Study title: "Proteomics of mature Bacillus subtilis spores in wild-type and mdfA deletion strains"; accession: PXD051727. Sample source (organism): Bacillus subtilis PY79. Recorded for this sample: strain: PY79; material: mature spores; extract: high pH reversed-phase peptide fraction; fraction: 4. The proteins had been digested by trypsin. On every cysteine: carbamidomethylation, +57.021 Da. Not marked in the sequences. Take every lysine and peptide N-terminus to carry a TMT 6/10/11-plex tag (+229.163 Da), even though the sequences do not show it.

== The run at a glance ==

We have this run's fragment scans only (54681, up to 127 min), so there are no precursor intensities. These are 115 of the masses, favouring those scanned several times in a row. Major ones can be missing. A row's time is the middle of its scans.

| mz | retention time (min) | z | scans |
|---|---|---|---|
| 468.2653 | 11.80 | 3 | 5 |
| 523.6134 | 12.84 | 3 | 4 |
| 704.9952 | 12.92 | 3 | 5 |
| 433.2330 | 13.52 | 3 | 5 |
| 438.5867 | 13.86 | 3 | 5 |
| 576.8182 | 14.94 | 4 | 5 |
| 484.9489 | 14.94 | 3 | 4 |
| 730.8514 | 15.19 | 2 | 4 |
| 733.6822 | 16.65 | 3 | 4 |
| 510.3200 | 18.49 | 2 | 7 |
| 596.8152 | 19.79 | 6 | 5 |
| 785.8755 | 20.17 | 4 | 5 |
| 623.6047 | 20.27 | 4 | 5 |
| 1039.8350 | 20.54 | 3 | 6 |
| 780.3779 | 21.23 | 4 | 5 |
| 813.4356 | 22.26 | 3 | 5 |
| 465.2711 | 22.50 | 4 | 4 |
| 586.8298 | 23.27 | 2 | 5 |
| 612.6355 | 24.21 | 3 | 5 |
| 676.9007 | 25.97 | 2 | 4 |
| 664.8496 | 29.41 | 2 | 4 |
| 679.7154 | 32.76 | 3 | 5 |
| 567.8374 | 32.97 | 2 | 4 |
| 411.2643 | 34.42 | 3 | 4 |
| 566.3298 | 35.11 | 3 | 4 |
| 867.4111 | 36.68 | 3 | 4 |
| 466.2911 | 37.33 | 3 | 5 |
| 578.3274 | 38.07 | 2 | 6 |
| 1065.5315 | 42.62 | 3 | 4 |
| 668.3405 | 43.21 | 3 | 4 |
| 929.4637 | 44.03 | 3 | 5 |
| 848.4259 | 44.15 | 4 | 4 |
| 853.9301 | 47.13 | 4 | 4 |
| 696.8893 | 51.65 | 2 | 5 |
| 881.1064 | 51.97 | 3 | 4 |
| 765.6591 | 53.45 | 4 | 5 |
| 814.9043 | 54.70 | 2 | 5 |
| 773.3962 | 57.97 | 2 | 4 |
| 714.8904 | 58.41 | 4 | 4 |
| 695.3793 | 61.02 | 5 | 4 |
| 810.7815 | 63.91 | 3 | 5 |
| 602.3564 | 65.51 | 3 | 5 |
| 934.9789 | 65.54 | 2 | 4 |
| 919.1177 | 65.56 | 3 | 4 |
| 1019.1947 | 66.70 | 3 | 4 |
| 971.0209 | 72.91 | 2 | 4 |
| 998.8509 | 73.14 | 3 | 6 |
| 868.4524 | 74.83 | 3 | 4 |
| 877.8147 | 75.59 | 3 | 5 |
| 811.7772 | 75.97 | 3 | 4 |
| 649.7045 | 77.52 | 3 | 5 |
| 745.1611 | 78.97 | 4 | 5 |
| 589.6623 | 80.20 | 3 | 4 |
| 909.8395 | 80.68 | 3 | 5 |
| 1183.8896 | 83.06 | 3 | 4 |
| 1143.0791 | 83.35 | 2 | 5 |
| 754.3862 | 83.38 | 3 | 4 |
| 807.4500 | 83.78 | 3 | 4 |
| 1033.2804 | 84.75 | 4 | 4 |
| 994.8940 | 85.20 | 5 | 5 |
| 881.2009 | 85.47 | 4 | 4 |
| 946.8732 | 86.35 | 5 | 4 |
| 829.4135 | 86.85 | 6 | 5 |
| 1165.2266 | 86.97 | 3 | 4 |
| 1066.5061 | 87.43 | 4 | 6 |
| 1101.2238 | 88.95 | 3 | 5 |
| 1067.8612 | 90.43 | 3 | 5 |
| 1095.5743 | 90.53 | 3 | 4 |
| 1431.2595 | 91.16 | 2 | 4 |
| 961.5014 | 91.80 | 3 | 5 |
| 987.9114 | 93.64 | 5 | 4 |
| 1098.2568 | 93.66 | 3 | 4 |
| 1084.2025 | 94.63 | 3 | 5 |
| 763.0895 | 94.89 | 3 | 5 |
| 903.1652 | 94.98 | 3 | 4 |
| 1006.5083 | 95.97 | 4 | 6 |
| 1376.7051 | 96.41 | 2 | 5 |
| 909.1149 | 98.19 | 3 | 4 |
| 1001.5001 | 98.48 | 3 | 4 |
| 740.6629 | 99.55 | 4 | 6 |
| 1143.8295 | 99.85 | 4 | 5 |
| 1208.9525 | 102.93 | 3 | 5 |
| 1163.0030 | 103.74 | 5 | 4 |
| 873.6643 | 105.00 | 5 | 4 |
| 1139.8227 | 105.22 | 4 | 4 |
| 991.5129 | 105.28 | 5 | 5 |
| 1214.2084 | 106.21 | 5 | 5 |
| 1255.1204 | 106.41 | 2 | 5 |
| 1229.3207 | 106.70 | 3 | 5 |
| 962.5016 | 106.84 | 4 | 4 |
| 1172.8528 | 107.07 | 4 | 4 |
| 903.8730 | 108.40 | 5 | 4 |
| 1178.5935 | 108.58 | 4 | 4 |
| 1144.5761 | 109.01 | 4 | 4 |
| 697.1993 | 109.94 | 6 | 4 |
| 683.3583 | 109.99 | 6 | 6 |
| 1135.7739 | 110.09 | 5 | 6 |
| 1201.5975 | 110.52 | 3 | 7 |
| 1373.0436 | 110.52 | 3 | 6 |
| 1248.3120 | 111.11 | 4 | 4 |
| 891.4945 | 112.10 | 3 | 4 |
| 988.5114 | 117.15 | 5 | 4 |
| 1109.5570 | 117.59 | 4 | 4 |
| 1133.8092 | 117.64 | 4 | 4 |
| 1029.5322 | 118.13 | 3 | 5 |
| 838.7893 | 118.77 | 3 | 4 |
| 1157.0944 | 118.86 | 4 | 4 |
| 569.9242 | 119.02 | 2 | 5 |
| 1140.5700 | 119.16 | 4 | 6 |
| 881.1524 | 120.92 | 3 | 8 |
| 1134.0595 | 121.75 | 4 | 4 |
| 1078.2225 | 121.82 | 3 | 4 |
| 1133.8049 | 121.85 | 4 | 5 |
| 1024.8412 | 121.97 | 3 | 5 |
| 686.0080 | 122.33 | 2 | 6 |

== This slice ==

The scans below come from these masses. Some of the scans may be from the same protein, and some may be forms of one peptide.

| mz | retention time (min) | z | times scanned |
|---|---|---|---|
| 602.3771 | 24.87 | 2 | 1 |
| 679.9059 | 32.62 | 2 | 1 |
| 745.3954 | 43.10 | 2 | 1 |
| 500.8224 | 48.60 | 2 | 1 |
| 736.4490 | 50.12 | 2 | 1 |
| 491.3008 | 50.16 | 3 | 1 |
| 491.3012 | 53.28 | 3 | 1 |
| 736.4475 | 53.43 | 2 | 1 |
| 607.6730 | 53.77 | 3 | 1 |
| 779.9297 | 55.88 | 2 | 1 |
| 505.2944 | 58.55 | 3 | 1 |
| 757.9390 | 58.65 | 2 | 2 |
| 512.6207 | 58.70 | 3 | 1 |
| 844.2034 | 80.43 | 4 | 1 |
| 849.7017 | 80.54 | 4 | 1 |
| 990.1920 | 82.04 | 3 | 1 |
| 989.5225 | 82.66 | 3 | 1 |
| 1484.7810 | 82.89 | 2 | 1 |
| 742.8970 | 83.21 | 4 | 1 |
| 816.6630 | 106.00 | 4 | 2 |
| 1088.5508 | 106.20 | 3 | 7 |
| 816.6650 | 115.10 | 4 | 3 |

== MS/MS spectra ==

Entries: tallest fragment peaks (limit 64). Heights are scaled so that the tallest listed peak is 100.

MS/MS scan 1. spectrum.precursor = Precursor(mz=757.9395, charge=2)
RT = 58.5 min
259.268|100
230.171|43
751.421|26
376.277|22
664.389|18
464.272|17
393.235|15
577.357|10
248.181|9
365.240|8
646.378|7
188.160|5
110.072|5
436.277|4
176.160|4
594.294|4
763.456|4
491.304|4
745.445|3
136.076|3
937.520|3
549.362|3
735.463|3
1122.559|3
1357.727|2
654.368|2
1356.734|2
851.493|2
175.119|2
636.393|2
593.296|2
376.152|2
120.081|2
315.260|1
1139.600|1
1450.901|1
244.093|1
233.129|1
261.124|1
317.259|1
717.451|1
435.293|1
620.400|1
Suggested sequence: YAISVPYDK selected as M+1
Reliability: 0.99
Source protein: 2-oxoisovalerate dehydrogenase subunit alpha (bfmBAA, P37940)
Peak labels: 230.171: cleaved tag, 751.421: y4, 376.277: y1, 664.389: b4, 464.272: b2, 393.235: b1, 577.357: b3, 365.240: a1, 646.378: b4-18, 436.277: a2, 763.456: b5, 491.304: y2, 745.445: b5-18, 136.076: Y immonium, 937.520: y6, 549.362: a3, 735.463: a5, 654.368: y3, 636.393: a4, 376.152: int(PYD), 233.129: int(PY-28), 261.124: int(PY)

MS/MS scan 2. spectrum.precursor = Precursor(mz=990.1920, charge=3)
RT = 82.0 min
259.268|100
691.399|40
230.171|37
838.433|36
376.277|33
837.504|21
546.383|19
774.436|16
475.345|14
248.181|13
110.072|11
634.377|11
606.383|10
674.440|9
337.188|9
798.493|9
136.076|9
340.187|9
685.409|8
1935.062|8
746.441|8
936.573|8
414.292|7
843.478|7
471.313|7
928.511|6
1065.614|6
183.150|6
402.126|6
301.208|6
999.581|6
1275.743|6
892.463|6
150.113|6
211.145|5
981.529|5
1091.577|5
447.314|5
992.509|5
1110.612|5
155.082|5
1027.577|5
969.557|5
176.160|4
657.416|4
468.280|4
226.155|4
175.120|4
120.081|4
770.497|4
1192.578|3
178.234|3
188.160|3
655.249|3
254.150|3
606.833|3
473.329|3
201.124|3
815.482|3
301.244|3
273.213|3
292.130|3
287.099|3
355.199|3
Suggested sequence: AIGYGM(ox)PGVTVN(deam)GNDPLEVYQAVK selected as M+1
Reliability: 0.70
Close rivals: AIGYGM(ox)PGVTVNGN(deam)DPLEVYQAVK selected as M+1 (confidence 0.10); AIGYGM(ox)PGVTVNGNDPLEVYQAVK selected as M+2 (confidence 0.05)
Source protein: 2-oxoisovalerate dehydrogenase subunit alpha (bfmBAA, P37940)
Peak labels for the leading candidate: 691.399: b5, 230.171: cleaved tag, 838.433: b6, 376.277: y1, 837.504: y5, 546.383: y3, 774.436: b6-64, 475.345: y2, 634.377: b4, 606.383: a4, 674.440: y4, 136.076: Y immonium, 340.187: int(PLE), 936.573: y6, 414.292: b2, 471.313: b3, 928.511: b8-64, 1065.614: y7, 402.126: int(N(deam)GND), 301.208: b1, 1275.743: y9, 1091.577: b9, 992.509: b8, 1027.577: b9-64, 657.416: y4-17, 254.150: int(PGV), 273.213: a1, 287.099: int(N(deam)GN), 355.199: int(PGVT)

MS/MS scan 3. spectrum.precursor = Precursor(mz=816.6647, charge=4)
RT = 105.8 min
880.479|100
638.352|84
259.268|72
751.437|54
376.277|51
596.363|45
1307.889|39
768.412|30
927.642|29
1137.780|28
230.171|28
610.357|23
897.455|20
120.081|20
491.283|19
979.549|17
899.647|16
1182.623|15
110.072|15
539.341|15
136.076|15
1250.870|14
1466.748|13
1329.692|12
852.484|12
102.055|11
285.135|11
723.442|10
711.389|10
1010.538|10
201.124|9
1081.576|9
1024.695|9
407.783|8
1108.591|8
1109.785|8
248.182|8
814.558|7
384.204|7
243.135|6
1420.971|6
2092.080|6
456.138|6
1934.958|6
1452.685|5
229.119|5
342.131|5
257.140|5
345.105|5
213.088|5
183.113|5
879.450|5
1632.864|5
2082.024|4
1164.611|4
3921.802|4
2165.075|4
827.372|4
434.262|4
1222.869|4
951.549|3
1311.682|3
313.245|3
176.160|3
Suggested sequence: GFGFIEVEGGDDVFVHFTAIEGDGYK
Reliability: 0.99
Source protein: Cold shock protein CspD (cspD, P51777)
Peak labels: 880.479: b6, 638.352: b4, 751.437: b5, 376.277: y1, 596.363: y3, 768.412: y5, 230.171: cleaved tag, 610.357: a4, 897.455: y6, 120.081: F immonium, 491.283: b3, 979.549: b7, 1182.623: y9, 110.072: H immonium, 539.341: y2, 136.076: Y immonium, 1466.748: y11, 1329.692: y10, 852.484: a6, 102.055: E immonium, 285.135: int(HF), 723.442: a5, 711.389: y4, 1010.538: y7, 201.124: int(EV-28), 1081.576: y8, 1108.591: b8, 384.204: int(FVH), 243.135: int(IE), 1934.958: b16, 1452.685: b12, 229.119: int(EV), 257.140: int(HF-28), 345.105: int(GGDD), 879.450: y6-18, 2082.024: b17, 1164.611: y9-18, 2165.075: b18-18, 434.262: b2, 951.549: a7, 1311.682: y10-18

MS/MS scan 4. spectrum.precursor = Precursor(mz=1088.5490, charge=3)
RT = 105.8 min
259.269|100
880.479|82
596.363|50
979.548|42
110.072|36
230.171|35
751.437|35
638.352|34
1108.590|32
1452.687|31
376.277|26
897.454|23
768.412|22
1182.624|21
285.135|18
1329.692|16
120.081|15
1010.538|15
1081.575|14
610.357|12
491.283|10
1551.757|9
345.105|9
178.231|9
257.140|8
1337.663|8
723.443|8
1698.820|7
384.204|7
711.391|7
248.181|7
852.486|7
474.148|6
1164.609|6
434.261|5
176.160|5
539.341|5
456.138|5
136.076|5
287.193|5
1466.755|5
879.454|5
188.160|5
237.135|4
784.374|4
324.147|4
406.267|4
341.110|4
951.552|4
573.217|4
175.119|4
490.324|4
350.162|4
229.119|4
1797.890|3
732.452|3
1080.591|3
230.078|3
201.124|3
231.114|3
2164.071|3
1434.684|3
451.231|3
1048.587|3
The same neutral mass as scan 3, at another charge and at about the same time. The peaks in common include that scan's y4, y5, y6, y7, y8, y9, y10 and y11.
Suggested sequence: GFGFIEVEGGDDVFVHFTAIEGDGYK
Reliability: 0.99
Source protein: Cold shock protein CspD (cspD, P51777)
Peak labels: 880.479: b6, 596.363: y3, 979.548: b7, 110.072: H immonium, 230.171: cleaved tag, 751.437: b5, 638.352: b4, 1108.590: b8, 1452.687: b12, 376.277: y1, 897.454: y6, 768.412: y5, 1182.624: y9, 285.135: int(HF), 1329.692: y10, 120.081: F immonium, 1010.538: y7, 1081.575: y8, 610.357: a4, 491.283: b3, 1551.757: b13, 345.105: int(GGDD), 257.140: int(HF-28), 1337.663: b11, 723.443: a5, 1698.820: b14, 384.204: int(FVH), 711.391: y4, 852.486: a6, 1164.609: y9-18, 434.261: b2, 539.341: y2, 136.076: Y immonium, 287.193: b1, 1466.755: y11, 237.135: int(VH), 406.267: a2, 951.552: a7, 229.119: int(EV), 1797.890: b15, 1080.591: a8, 230.078: int(GGD), 201.124: int(EV-28), 1434.684: b12-18

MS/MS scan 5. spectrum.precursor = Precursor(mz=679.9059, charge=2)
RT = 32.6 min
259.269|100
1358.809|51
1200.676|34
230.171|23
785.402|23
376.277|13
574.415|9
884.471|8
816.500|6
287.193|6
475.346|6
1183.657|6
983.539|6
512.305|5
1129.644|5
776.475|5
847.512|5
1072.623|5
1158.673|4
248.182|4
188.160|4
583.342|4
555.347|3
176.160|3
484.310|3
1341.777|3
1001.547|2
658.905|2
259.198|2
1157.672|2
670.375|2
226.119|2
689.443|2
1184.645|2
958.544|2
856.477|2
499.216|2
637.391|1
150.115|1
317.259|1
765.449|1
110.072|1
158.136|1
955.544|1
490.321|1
Suggested sequence: GPQASN(deam)VVK
Reliability: 0.99
Source protein: Cold shock protein CspD (cspD, P51777)
Peak labels: 1358.809: precursor, 230.171: cleaved tag, 785.402: b6, 376.277: y1, 574.415: y3, 884.471: b7, 287.193: b1, 475.346: y2, 983.539: b8, 512.305: b3, 776.475: y5, 847.512: y6, 1072.623: y8, 583.342: b4, 555.347: a4, 484.310: a3, 259.198: a1, 670.375: b5, 689.443: y4, 958.544: y7-17, 856.477: a7, 499.216: int(PQASN(deam)), 955.544: a8

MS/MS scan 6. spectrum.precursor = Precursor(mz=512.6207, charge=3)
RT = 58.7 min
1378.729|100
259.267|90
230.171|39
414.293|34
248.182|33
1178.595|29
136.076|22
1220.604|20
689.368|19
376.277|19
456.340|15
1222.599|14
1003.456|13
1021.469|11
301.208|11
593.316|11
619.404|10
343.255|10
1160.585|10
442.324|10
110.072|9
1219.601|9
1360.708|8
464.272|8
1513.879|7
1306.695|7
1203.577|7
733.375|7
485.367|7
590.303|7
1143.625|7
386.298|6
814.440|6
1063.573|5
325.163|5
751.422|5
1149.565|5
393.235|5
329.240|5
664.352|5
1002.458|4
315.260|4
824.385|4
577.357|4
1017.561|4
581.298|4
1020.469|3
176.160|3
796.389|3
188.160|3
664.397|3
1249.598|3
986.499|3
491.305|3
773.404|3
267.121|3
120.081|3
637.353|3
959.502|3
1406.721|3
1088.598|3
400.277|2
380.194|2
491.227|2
Suggested sequence: YAISVPYDK + a sodium ion in place of a proton (+21.982 Da) (site open)
Reliability: 0.40
Close rivals: another sequence or form (confidence 0.60)
Source protein: 2-oxoisovalerate dehydrogenase subunit alpha (bfmBAA, P37940), if the peptide is right
Peak labels: 230.171: cleaved tag, 136.076: Y immonium, 376.277: y1, 1160.585: b8, 464.272: b2, 1143.625: y8, 393.235: b1, 577.357: b3, 773.404: y4, 959.502: y6

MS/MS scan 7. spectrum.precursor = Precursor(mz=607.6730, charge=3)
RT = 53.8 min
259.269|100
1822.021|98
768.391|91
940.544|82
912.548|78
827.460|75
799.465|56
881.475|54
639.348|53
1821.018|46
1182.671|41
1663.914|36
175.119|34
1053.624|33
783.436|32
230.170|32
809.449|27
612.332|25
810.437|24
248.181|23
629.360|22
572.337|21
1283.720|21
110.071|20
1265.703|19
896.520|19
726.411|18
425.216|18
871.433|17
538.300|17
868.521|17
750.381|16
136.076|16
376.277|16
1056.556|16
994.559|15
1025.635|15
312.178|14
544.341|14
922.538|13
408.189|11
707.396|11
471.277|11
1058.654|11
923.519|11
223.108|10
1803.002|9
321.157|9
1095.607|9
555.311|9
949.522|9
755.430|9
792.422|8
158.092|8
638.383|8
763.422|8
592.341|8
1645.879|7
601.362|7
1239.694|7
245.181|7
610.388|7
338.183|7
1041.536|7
Suggested sequence: RGEGPTLIETISYR
Reliability: 0.99
Source protein: 2-oxoisovalerate dehydrogenase subunit alpha (bfmBAA, P37940)
Peak labels: 1822.021: precursor iso1, 768.391: y6, 940.544: b7, 912.548: a7, 827.460: b6, 799.465: a6, 881.475: y7, 639.348: y5, 1821.018: precursor, 1182.671: b9, 175.119: y1, 1053.624: b8, 230.170: cleaved tag, 809.449: b6-18, 612.332: b4-17, 810.437: b6-17, 629.360: b4, 572.337: b3, 1283.720: b10, 1265.703: b10-18, 726.411: b5, 425.216: y3, 538.300: y4, 750.381: y6-18, 136.076: Y immonium, 994.559: y8, 1025.635: a8, 544.341: a3, 922.538: b7-18, 408.189: y3-17, 923.519: b7-17, 321.157: y2-17, 1095.607: y9, 555.311: b3-17, 158.092: y1-17, 601.362: a4, 338.183: y2

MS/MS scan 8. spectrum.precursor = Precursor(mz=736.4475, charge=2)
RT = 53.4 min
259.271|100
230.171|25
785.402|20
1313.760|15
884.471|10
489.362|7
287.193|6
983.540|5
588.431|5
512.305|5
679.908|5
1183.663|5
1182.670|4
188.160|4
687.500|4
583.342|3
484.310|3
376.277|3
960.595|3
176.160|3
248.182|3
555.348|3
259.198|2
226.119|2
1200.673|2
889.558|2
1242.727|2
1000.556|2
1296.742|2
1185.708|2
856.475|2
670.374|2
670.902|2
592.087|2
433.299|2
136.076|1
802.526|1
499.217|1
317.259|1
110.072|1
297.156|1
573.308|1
Relative to scan 5, this peptide measures about 113.08 Da heavier. The peaks in common include that scan's b1, b3, b4, b5, b6, b7 and b8. Moved by the same mass: scan 5's y1 to 489.362 (y2 here), y2 to 588.431 (y3 here), y3 to 687.500 (y4 here), y4 to 802.526 (y5 here), y5 to 889.558 (y6 here).
Suggested sequence: GPQASN(deam)VVKL
Reliability: 0.99
Source protein: Cold shock protein CspD (cspD, P51777)
Peak labels: 230.171: cleaved tag, 785.402: b6, 884.471: b7, 489.362: y2, 287.193: b1, 983.540: b8, 588.431: y3, 512.305: b3, 687.500: y4, 583.342: b4, 484.310: a3, 960.595: y7, 555.348: a4, 259.198: a1, 889.558: y6, 1185.708: y9, 856.475: a7, 670.374: b5, 670.902: b9^2, 802.526: y5, 499.217: int(PQASN(deam)), 297.156: int(PQA)

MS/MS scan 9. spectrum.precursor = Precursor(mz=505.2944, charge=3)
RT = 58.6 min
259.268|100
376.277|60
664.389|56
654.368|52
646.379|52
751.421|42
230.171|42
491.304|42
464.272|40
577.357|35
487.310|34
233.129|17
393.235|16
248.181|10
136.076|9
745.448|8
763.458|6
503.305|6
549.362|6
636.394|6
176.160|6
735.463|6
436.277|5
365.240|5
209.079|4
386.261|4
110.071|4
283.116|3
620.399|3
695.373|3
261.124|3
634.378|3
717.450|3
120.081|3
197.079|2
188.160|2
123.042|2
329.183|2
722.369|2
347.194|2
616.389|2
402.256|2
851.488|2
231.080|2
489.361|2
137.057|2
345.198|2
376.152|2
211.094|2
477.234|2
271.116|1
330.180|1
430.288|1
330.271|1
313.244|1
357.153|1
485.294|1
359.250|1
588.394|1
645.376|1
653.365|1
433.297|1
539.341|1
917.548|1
Suggested sequence: YAISVPYDK
Reliability: 0.99
Source protein: 2-oxoisovalerate dehydrogenase subunit alpha (bfmBAA, P37940)
Peak labels: 376.277: y1, 664.389: b4, 654.368: y3, 646.379: b4-18, 751.421: y4, 230.171: cleaved tag, 491.304: y2, 464.272: b2, 577.357: b3, 233.129: int(PY-28), 393.235: b1, 136.076: Y immonium, 745.448: b5-18, 763.458: b5, 549.362: a3, 636.394: a4, 735.463: a5, 436.277: a2, 365.240: a1, 261.124: int(PY), 376.152: int(PYD), 359.250: y1-17

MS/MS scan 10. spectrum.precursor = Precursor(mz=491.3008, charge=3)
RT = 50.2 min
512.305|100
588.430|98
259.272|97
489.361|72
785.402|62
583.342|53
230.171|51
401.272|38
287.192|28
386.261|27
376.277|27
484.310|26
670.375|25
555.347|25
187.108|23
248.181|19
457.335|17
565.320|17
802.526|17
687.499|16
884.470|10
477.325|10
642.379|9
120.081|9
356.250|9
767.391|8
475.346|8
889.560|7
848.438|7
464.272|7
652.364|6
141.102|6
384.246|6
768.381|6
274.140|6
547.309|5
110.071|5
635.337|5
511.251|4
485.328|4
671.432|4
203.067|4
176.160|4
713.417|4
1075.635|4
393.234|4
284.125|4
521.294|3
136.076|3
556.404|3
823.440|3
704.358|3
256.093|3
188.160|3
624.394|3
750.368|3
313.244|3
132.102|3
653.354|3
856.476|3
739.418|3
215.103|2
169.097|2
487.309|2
The same neutral mass as scan 8, in a different charge state, but 3 min earlier. Recurring here: that scan's b5, b6, b7, y2, y3, y4, y5 and y6.
Suggested sequence: GPQASN(deam)VVKL
Reliability: 0.99
Source protein: Cold shock protein CspD (cspD, P51777)
Peak labels: 512.305: b3, 588.430: y3, 489.361: y2, 785.402: b6, 583.342: b4, 230.171: cleaved tag, 287.192: b1, 484.310: a3, 670.375: b5, 555.347: a4, 187.108: int(N(deam)V-28), 457.335: int(VK), 802.526: y5, 687.499: y4, 884.470: b7, 642.379: a5, 356.250: a2, 767.391: b6-18, 889.560: y6, 652.364: b5-18, 384.246: b2, 768.381: b6-17, 671.432: int(N(deam)VVK), 203.067: int(SN(deam)), 556.404: int(VVK), 132.102: y1, 653.354: b5-17, 856.476: a7, 215.103: int(N(deam)V)

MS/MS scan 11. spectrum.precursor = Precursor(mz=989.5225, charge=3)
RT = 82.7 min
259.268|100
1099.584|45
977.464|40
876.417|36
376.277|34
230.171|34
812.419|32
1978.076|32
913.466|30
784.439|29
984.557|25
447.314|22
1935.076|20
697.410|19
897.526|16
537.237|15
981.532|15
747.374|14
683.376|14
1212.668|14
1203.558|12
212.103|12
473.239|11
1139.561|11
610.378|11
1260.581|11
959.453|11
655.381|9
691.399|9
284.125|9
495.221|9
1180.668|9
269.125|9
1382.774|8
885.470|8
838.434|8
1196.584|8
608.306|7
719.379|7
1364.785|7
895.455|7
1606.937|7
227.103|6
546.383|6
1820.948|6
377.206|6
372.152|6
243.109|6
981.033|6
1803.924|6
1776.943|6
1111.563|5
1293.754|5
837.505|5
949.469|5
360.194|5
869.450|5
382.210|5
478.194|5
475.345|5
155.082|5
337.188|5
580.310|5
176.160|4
Suggested sequence: M(ox)CPIETPEGPNIGLINSLSSYAK selected as M+1
Reliability: 0.90
Source protein: DNA-directed RNA polymerase subunit beta (rpoB, P37870)
Peak labels: 977.464: b6, 876.417: b5, 376.277: y1, 230.171: cleaved tag, 812.419: b5-64, 913.466: b6-64, 784.439: y5, 984.557: y7, 447.314: y2, 697.410: y4, 897.526: y6, 537.237: b2, 747.374: b4, 683.376: b4-64, 1203.558: b8, 473.239: b2-64, 1139.561: b8-64, 610.378: y3, 1260.581: b9, 959.453: b6-18, 691.399: y11^2, 284.125: int(PEG), 495.221: int(PEGPN), 269.125: int(GPN), 1196.584: b9-64, 608.306: int(PEGPNI), 719.379: a4, 377.206: b1, 949.469: a6, 382.210: int(GPNI)

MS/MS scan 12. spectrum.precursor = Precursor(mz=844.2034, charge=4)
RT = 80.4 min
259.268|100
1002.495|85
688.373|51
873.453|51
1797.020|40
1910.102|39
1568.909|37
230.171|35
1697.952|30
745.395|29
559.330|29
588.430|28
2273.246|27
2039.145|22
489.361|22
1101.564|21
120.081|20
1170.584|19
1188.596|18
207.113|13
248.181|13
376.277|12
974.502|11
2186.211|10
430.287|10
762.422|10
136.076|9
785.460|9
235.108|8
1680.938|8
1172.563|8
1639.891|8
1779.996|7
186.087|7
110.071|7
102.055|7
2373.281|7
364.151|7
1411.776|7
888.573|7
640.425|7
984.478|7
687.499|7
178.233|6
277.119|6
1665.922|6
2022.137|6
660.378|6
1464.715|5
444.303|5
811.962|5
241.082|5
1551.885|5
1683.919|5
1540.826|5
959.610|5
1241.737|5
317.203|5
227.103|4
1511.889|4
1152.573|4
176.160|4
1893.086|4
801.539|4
Compared with scan 10, the neutral mass is about 1901.90 Da heavier. Shared peaks include scan 10's y2, y3 and y4.
Suggested sequence: SLEEGQEVSFEIVEGNRGPQASNVVKL
Reliability: 0.99
Source protein: Cold shock protein CspD (cspD, P51777)
Peak labels: 1002.495: b7, 688.373: b4, 873.453: b6, 1797.020: y15, 1910.102: y16, 1568.909: y13, 230.171: cleaved tag, 1697.952: y14, 745.395: b5, 559.330: b3, 588.430: y3, 2273.246: y19, 2039.145: y17, 489.361: y2, 1101.564: b8, 120.081: F immonium, 1170.584: b9-18, 1188.596: b9, 207.113: int(SF-28), 974.502: a7, 2186.211: y18, 430.287: b2, 235.108: int(SF), 1680.938: y14-17, 1779.996: y15-17, 186.087: int(GQ), 102.055: E immonium, 364.151: int(SFE), 888.573: y6, 984.478: b7-18, 687.499: y4, 277.119: int(FE), 2022.137: y17-17, 660.378: a4, 1464.715: b11, 1551.885: y13-17, 959.610: y7, 1241.737: y10, 317.203: b1, 1511.889: y12, 1893.086: y16-17, 801.539: y5

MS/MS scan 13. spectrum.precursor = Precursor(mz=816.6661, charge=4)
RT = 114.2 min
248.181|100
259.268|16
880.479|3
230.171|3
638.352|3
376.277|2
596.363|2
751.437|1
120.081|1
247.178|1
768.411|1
The same precursor as scan 3, but 8 min later. Shared peaks include scan 3's b4, b5, b6, y1, y3 and y5.
Suggested sequence: GFGFIEVEGGDDVFVHFTAIEGDGYK
Reliability: 0.60
Close rivals: another sequence or form (confidence 0.40)
Source protein: Cold shock protein CspD (cspD, P51777), if the peptide is right
Peak labels: 880.479: b6, 230.171: cleaved tag, 638.352: b4, 376.277: y1, 596.363: y3, 751.437: b5, 120.081: F immonium, 768.411: y5

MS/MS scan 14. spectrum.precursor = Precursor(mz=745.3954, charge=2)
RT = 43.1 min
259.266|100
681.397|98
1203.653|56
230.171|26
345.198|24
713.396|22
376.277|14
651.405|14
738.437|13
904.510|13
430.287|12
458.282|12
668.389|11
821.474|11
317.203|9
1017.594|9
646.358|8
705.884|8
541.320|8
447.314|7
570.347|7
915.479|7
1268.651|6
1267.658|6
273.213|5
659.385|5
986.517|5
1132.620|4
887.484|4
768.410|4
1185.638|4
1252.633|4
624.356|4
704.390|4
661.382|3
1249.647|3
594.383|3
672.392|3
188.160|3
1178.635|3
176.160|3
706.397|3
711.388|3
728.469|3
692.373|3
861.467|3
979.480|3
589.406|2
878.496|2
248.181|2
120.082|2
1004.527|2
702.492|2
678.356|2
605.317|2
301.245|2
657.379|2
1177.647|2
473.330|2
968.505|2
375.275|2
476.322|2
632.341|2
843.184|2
Suggested sequence: DLM(ox)M(ox)SGFAK
Reliability: 0.99
Source protein: 2-oxoisovalerate dehydrogenase subunit alpha (bfmBAA, P37940)
Peak labels: 230.171: cleaved tag, 345.198: b1, 713.396: precursor-64^2, 376.277: y1, 651.405: y4, 738.437: y5, 430.287: a2, 458.282: b2, 821.474: y6-64, 317.203: a1, 541.320: b3-64, 447.314: y2, 594.383: y3, 979.480: b7-64, 120.082: F immonium, 605.317: b3, 968.505: y7-64

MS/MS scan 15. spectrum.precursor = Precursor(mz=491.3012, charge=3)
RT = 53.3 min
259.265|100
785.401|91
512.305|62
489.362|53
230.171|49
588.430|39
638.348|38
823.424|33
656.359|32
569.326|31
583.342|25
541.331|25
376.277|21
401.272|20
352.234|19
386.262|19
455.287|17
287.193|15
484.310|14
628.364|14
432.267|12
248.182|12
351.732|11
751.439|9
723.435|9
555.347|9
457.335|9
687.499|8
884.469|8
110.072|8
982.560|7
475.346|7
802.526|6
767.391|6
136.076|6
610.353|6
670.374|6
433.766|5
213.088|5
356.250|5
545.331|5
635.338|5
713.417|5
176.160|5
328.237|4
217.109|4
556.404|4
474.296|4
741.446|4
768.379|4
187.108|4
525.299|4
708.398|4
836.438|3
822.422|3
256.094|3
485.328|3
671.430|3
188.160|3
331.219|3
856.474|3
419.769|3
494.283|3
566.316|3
Same precursor as scan 10, but 3 min later. Shared peaks include that scan's b4, b5, b6, b7, y2, y3, y4 and y5.
Suggested sequence: GPQASN(deam)VVKL
Reliability: 0.99
Source protein: Cold shock protein CspD (cspD, P51777)
Peak labels: 785.401: b6, 512.305: b3, 489.362: y2, 230.171: cleaved tag, 588.430: y3, 583.342: b4, 287.193: b1, 484.310: a3, 555.347: a4, 687.499: y4, 884.469: b7, 802.526: y5, 767.391: b6-18, 670.374: b5, 356.250: a2, 556.404: int(VVK), 768.379: b6-17, 671.430: int(N(deam)VVK), 856.474: a7, 566.316: b4-17

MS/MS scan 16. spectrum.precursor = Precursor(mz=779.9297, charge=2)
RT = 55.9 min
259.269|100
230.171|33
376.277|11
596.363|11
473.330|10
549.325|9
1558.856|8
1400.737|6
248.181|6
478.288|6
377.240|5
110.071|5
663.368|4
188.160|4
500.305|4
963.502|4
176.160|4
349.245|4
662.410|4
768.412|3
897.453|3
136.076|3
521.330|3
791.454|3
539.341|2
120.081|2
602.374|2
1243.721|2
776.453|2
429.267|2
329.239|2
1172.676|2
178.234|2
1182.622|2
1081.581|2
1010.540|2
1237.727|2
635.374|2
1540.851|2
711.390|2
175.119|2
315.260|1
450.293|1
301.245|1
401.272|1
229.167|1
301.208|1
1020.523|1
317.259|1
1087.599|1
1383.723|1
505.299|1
Relative to scan 4, the neutral mass is about 1704.78 Da lighter. Shared peaks include scan 4's y2, y3, y4, y5, y6, y7, y8 and y9.
Suggested sequence: FTAIEGDGYK
Reliability: 0.99
Source protein: Cold shock protein CspD (cspD, P51777)
Peak labels: 230.171: cleaved tag, 376.277: y1, 596.363: y3, 549.325: b3, 1558.856: precursor, 478.288: b2, 377.240: b1, 963.502: b7, 349.245: a1, 662.410: b4, 768.412: y5, 897.453: y6, 136.076: Y immonium, 521.330: a3, 791.454: b5, 539.341: y2, 120.081: F immonium, 1182.622: y9, 1081.581: y8, 1010.540: y7, 711.390: y4, 450.293: a2, 1020.523: b8

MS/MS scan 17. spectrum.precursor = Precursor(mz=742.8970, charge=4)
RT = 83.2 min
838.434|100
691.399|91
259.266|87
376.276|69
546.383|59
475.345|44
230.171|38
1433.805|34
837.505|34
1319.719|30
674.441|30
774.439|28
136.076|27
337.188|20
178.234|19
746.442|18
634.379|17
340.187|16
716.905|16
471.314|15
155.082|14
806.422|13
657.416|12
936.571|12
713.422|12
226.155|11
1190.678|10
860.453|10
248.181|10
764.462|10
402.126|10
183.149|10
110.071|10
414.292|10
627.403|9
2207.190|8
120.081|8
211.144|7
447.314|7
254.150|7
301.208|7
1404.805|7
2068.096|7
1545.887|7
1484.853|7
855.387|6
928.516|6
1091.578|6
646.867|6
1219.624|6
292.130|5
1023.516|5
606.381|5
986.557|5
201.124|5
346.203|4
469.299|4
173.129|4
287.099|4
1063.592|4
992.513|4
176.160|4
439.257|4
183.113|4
Suggested sequence: AIGYGM(ox)PGVTVN(deam)GNDPLEVYQAVK selected as M+1
Reliability: 0.60
Close rivals: AIGYGM(ox)PGVTVNGNDPLEVYQAVK selected as M+2 (confidence 0.20); AIGYGM(ox)PGVTVNGN(deam)DPLEVYQAVK selected as M+1 (confidence 0.10)
Source protein: 2-oxoisovalerate dehydrogenase subunit alpha (bfmBAA, P37940)
Peak labels for the leading candidate: 838.434: b6, 691.399: b5, 376.276: y1, 546.383: y3, 475.345: y2, 230.171: cleaved tag, 837.505: y5, 674.441: y4, 774.439: b6-64, 136.076: Y immonium, 634.379: b4, 340.187: int(PLE), 471.314: b3, 155.082: int(PG), 657.416: y4-17, 936.571: y6, 402.126: int(N(deam)GND), 183.149: int(PL-28), 414.292: b2, 211.144: int(PL), 254.150: int(PGV), 301.208: b1, 928.516: b8-64, 1091.578: b9, 292.130: int(YQ), 606.381: a4, 201.124: int(VT), 173.129: int(VT-28), 287.099: int(N(deam)GN), 992.513: b8, 439.257: int(PLEV), 183.113: int(VT-18)

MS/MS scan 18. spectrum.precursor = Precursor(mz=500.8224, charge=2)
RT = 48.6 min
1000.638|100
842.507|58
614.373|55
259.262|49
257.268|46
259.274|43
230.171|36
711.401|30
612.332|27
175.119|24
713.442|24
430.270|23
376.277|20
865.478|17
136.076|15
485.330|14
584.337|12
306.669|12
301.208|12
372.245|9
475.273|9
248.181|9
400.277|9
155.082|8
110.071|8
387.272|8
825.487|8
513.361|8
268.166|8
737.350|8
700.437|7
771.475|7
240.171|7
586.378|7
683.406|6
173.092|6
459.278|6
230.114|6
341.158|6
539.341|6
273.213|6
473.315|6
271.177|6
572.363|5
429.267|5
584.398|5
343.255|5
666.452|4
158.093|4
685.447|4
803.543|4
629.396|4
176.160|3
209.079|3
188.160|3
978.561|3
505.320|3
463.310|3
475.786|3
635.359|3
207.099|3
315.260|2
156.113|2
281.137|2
Suggested sequence: AALEVLR
Reliability: 0.99
Source protein: Uncharacterized aminotransferase YodT (yodT, O34662)
Peak labels: 1000.638: precursor, 614.373: b4, 230.171: cleaved tag, 175.119: y1, 713.442: b5, 485.330: b3, 301.208: b1, 372.245: b2, 387.272: y3, 700.437: y6, 586.378: a4, 683.406: y6-17, 273.213: a1, 271.177: y2-17, 158.093: y1-17, 685.447: a5, 629.396: y5

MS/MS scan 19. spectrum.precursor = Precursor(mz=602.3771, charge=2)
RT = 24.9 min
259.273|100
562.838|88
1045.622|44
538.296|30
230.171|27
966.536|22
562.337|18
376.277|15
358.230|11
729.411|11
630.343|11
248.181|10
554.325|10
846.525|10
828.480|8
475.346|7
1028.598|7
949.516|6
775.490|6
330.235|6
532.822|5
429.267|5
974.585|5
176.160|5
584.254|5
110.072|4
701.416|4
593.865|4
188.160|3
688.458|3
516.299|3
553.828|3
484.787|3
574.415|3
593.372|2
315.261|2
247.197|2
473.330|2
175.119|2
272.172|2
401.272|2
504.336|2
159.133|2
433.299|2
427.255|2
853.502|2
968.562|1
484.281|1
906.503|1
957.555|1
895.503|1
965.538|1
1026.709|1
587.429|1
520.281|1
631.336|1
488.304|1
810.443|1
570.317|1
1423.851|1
Compared with scan 5, the neutral mass is about 155.06 Da lighter. Shared peaks include that scan's y1, y2 and y3. Moved by the same mass: scan 5's b6 to 630.343 (b4 here), b7 to 729.411 (b5 here), b8 to 828.480 (b6 here).
Suggested sequence: QASNVVK
Reliability: 0.99
Source protein: Cold shock protein CspD (cspD, P51777)
Peak labels: 230.171: cleaved tag, 376.277: y1, 358.230: b1, 729.411: b5, 630.343: b4, 846.525: y6, 828.480: b6, 475.346: y2, 775.490: y5, 330.235: a1, 429.267: b2, 701.416: a5, 593.865: precursor-17^2, 688.458: y4, 516.299: b3, 574.415: y3, 593.372: precursor-18^2, 401.272: a2, 488.304: a3

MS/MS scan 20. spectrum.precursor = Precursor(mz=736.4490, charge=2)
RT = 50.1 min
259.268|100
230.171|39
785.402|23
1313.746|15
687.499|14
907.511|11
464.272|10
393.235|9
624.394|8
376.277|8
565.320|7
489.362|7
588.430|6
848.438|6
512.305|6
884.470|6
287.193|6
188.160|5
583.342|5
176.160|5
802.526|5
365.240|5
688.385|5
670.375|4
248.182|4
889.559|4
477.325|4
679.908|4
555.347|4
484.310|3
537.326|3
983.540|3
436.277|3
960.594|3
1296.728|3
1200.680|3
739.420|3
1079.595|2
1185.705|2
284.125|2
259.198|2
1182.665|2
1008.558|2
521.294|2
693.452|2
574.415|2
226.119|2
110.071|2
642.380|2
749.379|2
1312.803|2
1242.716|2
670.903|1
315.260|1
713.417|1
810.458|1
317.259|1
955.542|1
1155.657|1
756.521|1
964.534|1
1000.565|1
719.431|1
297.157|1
Same neutral mass as scan 15, at another charge, but 3 min earlier. Shared peaks include that scan's b4, b5, b6, b7, y2, y3, y4 and y5.
Suggested sequence: GPQASN(deam)VVKL
Reliability: 0.99
Source protein: Cold shock protein CspD (cspD, P51777)
Peak labels: 230.171: cleaved tag, 785.402: b6, 687.499: y4, 489.362: y2, 588.430: y3, 512.305: b3, 884.470: b7, 287.193: b1, 583.342: b4, 802.526: y5, 670.375: b5, 889.559: y6, 555.347: a4, 484.310: a3, 983.540: b8, 436.277: y6-18^2, 960.594: y7, 1185.705: y9, 259.198: a1, 642.380: a5, 670.903: b9^2, 955.542: a8, 297.157: int(PQA)

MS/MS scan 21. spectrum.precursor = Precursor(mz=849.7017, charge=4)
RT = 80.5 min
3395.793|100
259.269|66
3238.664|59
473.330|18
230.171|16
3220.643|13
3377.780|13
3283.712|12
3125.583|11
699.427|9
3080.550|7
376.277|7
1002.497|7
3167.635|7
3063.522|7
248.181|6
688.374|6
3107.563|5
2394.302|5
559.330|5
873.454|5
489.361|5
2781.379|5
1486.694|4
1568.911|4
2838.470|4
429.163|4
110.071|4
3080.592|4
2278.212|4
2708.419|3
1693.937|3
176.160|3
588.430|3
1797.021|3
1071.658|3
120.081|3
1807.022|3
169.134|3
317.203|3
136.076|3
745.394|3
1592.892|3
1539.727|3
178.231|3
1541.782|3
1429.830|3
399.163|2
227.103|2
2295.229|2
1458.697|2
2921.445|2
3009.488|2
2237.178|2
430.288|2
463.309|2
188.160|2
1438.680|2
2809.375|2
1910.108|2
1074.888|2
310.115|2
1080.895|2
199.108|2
Against scan 12, this peptide measures about 21.99 Da heavier. The peaks in common include scan 12's b5, b6, b7, y2, y3, y13, y15 and y16. Moved by the same mass: that scan's b11 to 1486.694, y19 to 2295.229.
Suggested sequence: SLEEGQEVSFEIVEGNRGPQASNVVKL + a sodium ion in place of a proton (+21.982 Da) (site open)
Reliability: 0.90
Source protein: Cold shock protein CspD (cspD, P51777)
Peak labels: 3395.793: precursor, 230.171: cleaved tag, 699.427: y11^2, 1002.497: b7, 688.374: b4, 2394.302: y20, 559.330: b3, 873.454: b6, 489.361: y2, 1486.694: b11, 1568.911: y13, 2278.212: y19-17, 2708.419: y23, 588.430: y3, 1797.021: y15, 120.081: F immonium, 317.203: b1, 745.394: b5, 2295.229: y19, 1458.697: a11, 430.288: b2, 1910.108: y16

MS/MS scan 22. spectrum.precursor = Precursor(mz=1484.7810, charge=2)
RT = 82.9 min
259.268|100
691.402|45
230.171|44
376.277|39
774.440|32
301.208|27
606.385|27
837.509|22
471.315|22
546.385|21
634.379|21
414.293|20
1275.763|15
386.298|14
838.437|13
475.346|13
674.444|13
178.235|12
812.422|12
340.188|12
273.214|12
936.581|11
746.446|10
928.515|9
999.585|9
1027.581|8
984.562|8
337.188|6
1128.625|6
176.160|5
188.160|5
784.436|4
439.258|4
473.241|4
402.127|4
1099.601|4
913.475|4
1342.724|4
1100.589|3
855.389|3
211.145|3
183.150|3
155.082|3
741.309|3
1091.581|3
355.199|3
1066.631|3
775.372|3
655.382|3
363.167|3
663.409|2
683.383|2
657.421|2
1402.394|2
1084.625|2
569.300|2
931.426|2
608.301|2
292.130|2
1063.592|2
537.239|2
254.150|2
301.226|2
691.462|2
Suggested sequence: AIGYGM(ox)PGVTVN(deam)GNDPLEVYQAVK selected as M+1
Reliability: 0.70
Close rivals: AIGYGM(ox)PGVTVNGN(deam)DPLEVYQAVK selected as M+1 (confidence 0.15); another sequence or form (confidence 0.15)
Source protein: 2-oxoisovalerate dehydrogenase subunit alpha (bfmBAA, P37940)
Peak labels for the leading candidate: 691.402: b5, 230.171: cleaved tag, 376.277: y1, 774.440: b6-64, 301.208: b1, 606.385: a4, 837.509: y5, 471.315: b3, 546.385: y3, 634.379: b4, 414.293: b2, 1275.763: y9, 386.298: a2, 838.437: b6, 475.346: y2, 674.444: y4, 340.188: int(PLE), 273.214: a1, 936.581: y6, 928.515: b8-64, 1027.581: b9-64, 1128.625: b10-64, 439.258: int(PLEV), 402.127: int(N(deam)GND), 1342.724: b12-64, 211.145: int(PL), 183.150: int(PL-28), 155.082: int(PG), 1091.581: b9, 355.199: int(PGVT), 363.167: int(YQA), 663.409: a5, 657.421: y4-17, 292.130: int(YQ), 1063.592: a9, 254.150: int(PGV)

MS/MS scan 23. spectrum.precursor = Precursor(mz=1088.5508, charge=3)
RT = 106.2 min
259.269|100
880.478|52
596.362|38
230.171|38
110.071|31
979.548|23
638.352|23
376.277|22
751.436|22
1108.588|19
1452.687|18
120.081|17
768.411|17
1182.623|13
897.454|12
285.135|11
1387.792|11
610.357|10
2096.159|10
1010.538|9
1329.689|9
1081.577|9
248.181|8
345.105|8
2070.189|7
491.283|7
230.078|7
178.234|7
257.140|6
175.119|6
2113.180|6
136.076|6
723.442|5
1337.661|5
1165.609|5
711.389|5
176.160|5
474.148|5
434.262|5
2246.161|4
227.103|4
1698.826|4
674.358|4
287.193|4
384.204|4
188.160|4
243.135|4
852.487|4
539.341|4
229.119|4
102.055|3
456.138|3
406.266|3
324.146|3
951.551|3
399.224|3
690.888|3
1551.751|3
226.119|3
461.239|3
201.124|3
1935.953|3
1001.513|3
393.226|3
The same neutral mass as scan 3, at another charge and at about the same time. Recurring here: that scan's y3, y4, y5, y6, y7, y8, y9 and y10.
Suggested sequence: GFGFIEVEGGDDVFVHFTAIEGDGYK
Reliability: 0.99
Source protein: Cold shock protein CspD (cspD, P51777)
Peak labels: 880.478: b6, 596.362: y3, 230.171: cleaved tag, 110.071: H immonium, 979.548: b7, 638.352: b4, 376.277: y1, 751.436: b5, 1108.588: b8, 1452.687: b12, 120.081: F immonium, 768.411: y5, 1182.623: y9, 897.454: y6, 285.135: int(HF), 610.357: a4, 1010.538: y7, 1329.689: y10, 1081.577: y8, 345.105: int(GGDD), 491.283: b3, 230.078: int(GGD), 257.140: int(HF-28), 136.076: Y immonium, 723.442: a5, 1337.661: b11, 1165.609: b9, 711.389: y4, 434.262: b2, 1698.826: b14, 287.193: b1, 384.204: int(FVH), 243.135: int(IE), 852.487: a6, 539.341: y2, 229.119: int(EV), 102.055: E immonium, 406.266: a2, 951.551: a7, 1551.751: b13, 461.239: int(DVFV), 201.124: int(EV-28)

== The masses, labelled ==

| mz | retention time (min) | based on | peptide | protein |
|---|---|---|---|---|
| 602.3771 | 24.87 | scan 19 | QASNVVK | cspD |
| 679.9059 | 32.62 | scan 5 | GPQASN(deam)VVK | cspD |
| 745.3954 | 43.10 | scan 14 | DLM(ox)M(ox)SGFAK | bfmBAA |
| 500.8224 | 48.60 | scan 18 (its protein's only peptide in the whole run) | AALEVLR | yodT (rests on one peptide) |
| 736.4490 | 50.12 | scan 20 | GPQASN(deam)VVKL | cspD |
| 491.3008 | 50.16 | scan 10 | GPQASN(deam)VVKL | cspD |
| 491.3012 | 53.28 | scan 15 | GPQASN(deam)VVKL | cspD |
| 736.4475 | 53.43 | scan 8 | GPQASN(deam)VVKL | cspD |
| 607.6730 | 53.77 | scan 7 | RGEGPTLIETISYR | bfmBAA |
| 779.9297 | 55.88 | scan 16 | FTAIEGDGYK | cspD |
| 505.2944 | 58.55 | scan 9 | YAISVPYDK | bfmBAA |
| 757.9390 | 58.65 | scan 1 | YAISVPYDK selected as M+1 | bfmBAA |
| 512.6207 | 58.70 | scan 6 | YAISVPYDK + a sodium ion in place of a proton (+21.982 Da) (site open) (only a guess) | bfmBAA, if the peptide is right |
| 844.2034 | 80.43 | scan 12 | SLEEGQEVSFEIVEGNRGPQASNVVKL | cspD |
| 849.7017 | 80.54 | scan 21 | SLEEGQEVSFEIVEGNRGPQASNVVKL, carrying a sodium ion in place of a proton (+21.982 Da) at an undetermined site | cspD |
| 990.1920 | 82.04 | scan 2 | AIGYGM(ox)PGVTVN(deam)GNDPLEVYQAVK selected as M+1 (uncertain) | bfmBAA |
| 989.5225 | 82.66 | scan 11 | M(ox)CPIETPEGPNIGLINSLSSYAK selected as M+1 | rpoB |
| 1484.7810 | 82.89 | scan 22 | AIGYGM(ox)PGVTVN(deam)GNDPLEVYQAVK selected as M+1 (uncertain) | bfmBAA |
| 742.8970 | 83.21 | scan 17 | AIGYGM(ox)PGVTVN(deam)GNDPLEVYQAVK selected as M+1 (uncertain) | bfmBAA |
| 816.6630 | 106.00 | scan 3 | GFGFIEVEGGDDVFVHFTAIEGDGYK | cspD |
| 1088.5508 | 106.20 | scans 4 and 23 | GFGFIEVEGGDDVFVHFTAIEGDGYK | cspD |
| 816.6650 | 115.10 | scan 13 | GFGFIEVEGGDDVFVHFTAIEGDGYK (uncertain) | cspD, if the peptide is right |

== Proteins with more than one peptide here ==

- Scans 1, 2, 7, 9, 14, 17 and 22: 4 peptides of 2-oxoisovalerate dehydrogenase subunit alpha (bfmBAA, P37940). These scans cover residues 88-96, 185-193, 204-227 and 235-248 of its 330 residues. Scan 6 may belong here too.
- Scans 3, 4, 5, 8, 10, 12, 15, 16, 19, 20, 21 and 23: 6 peptides of Cold shock protein CspD (cspD, P51777). These scans cover residues 14-66 of its 66 residues. Scan 13 may belong here too.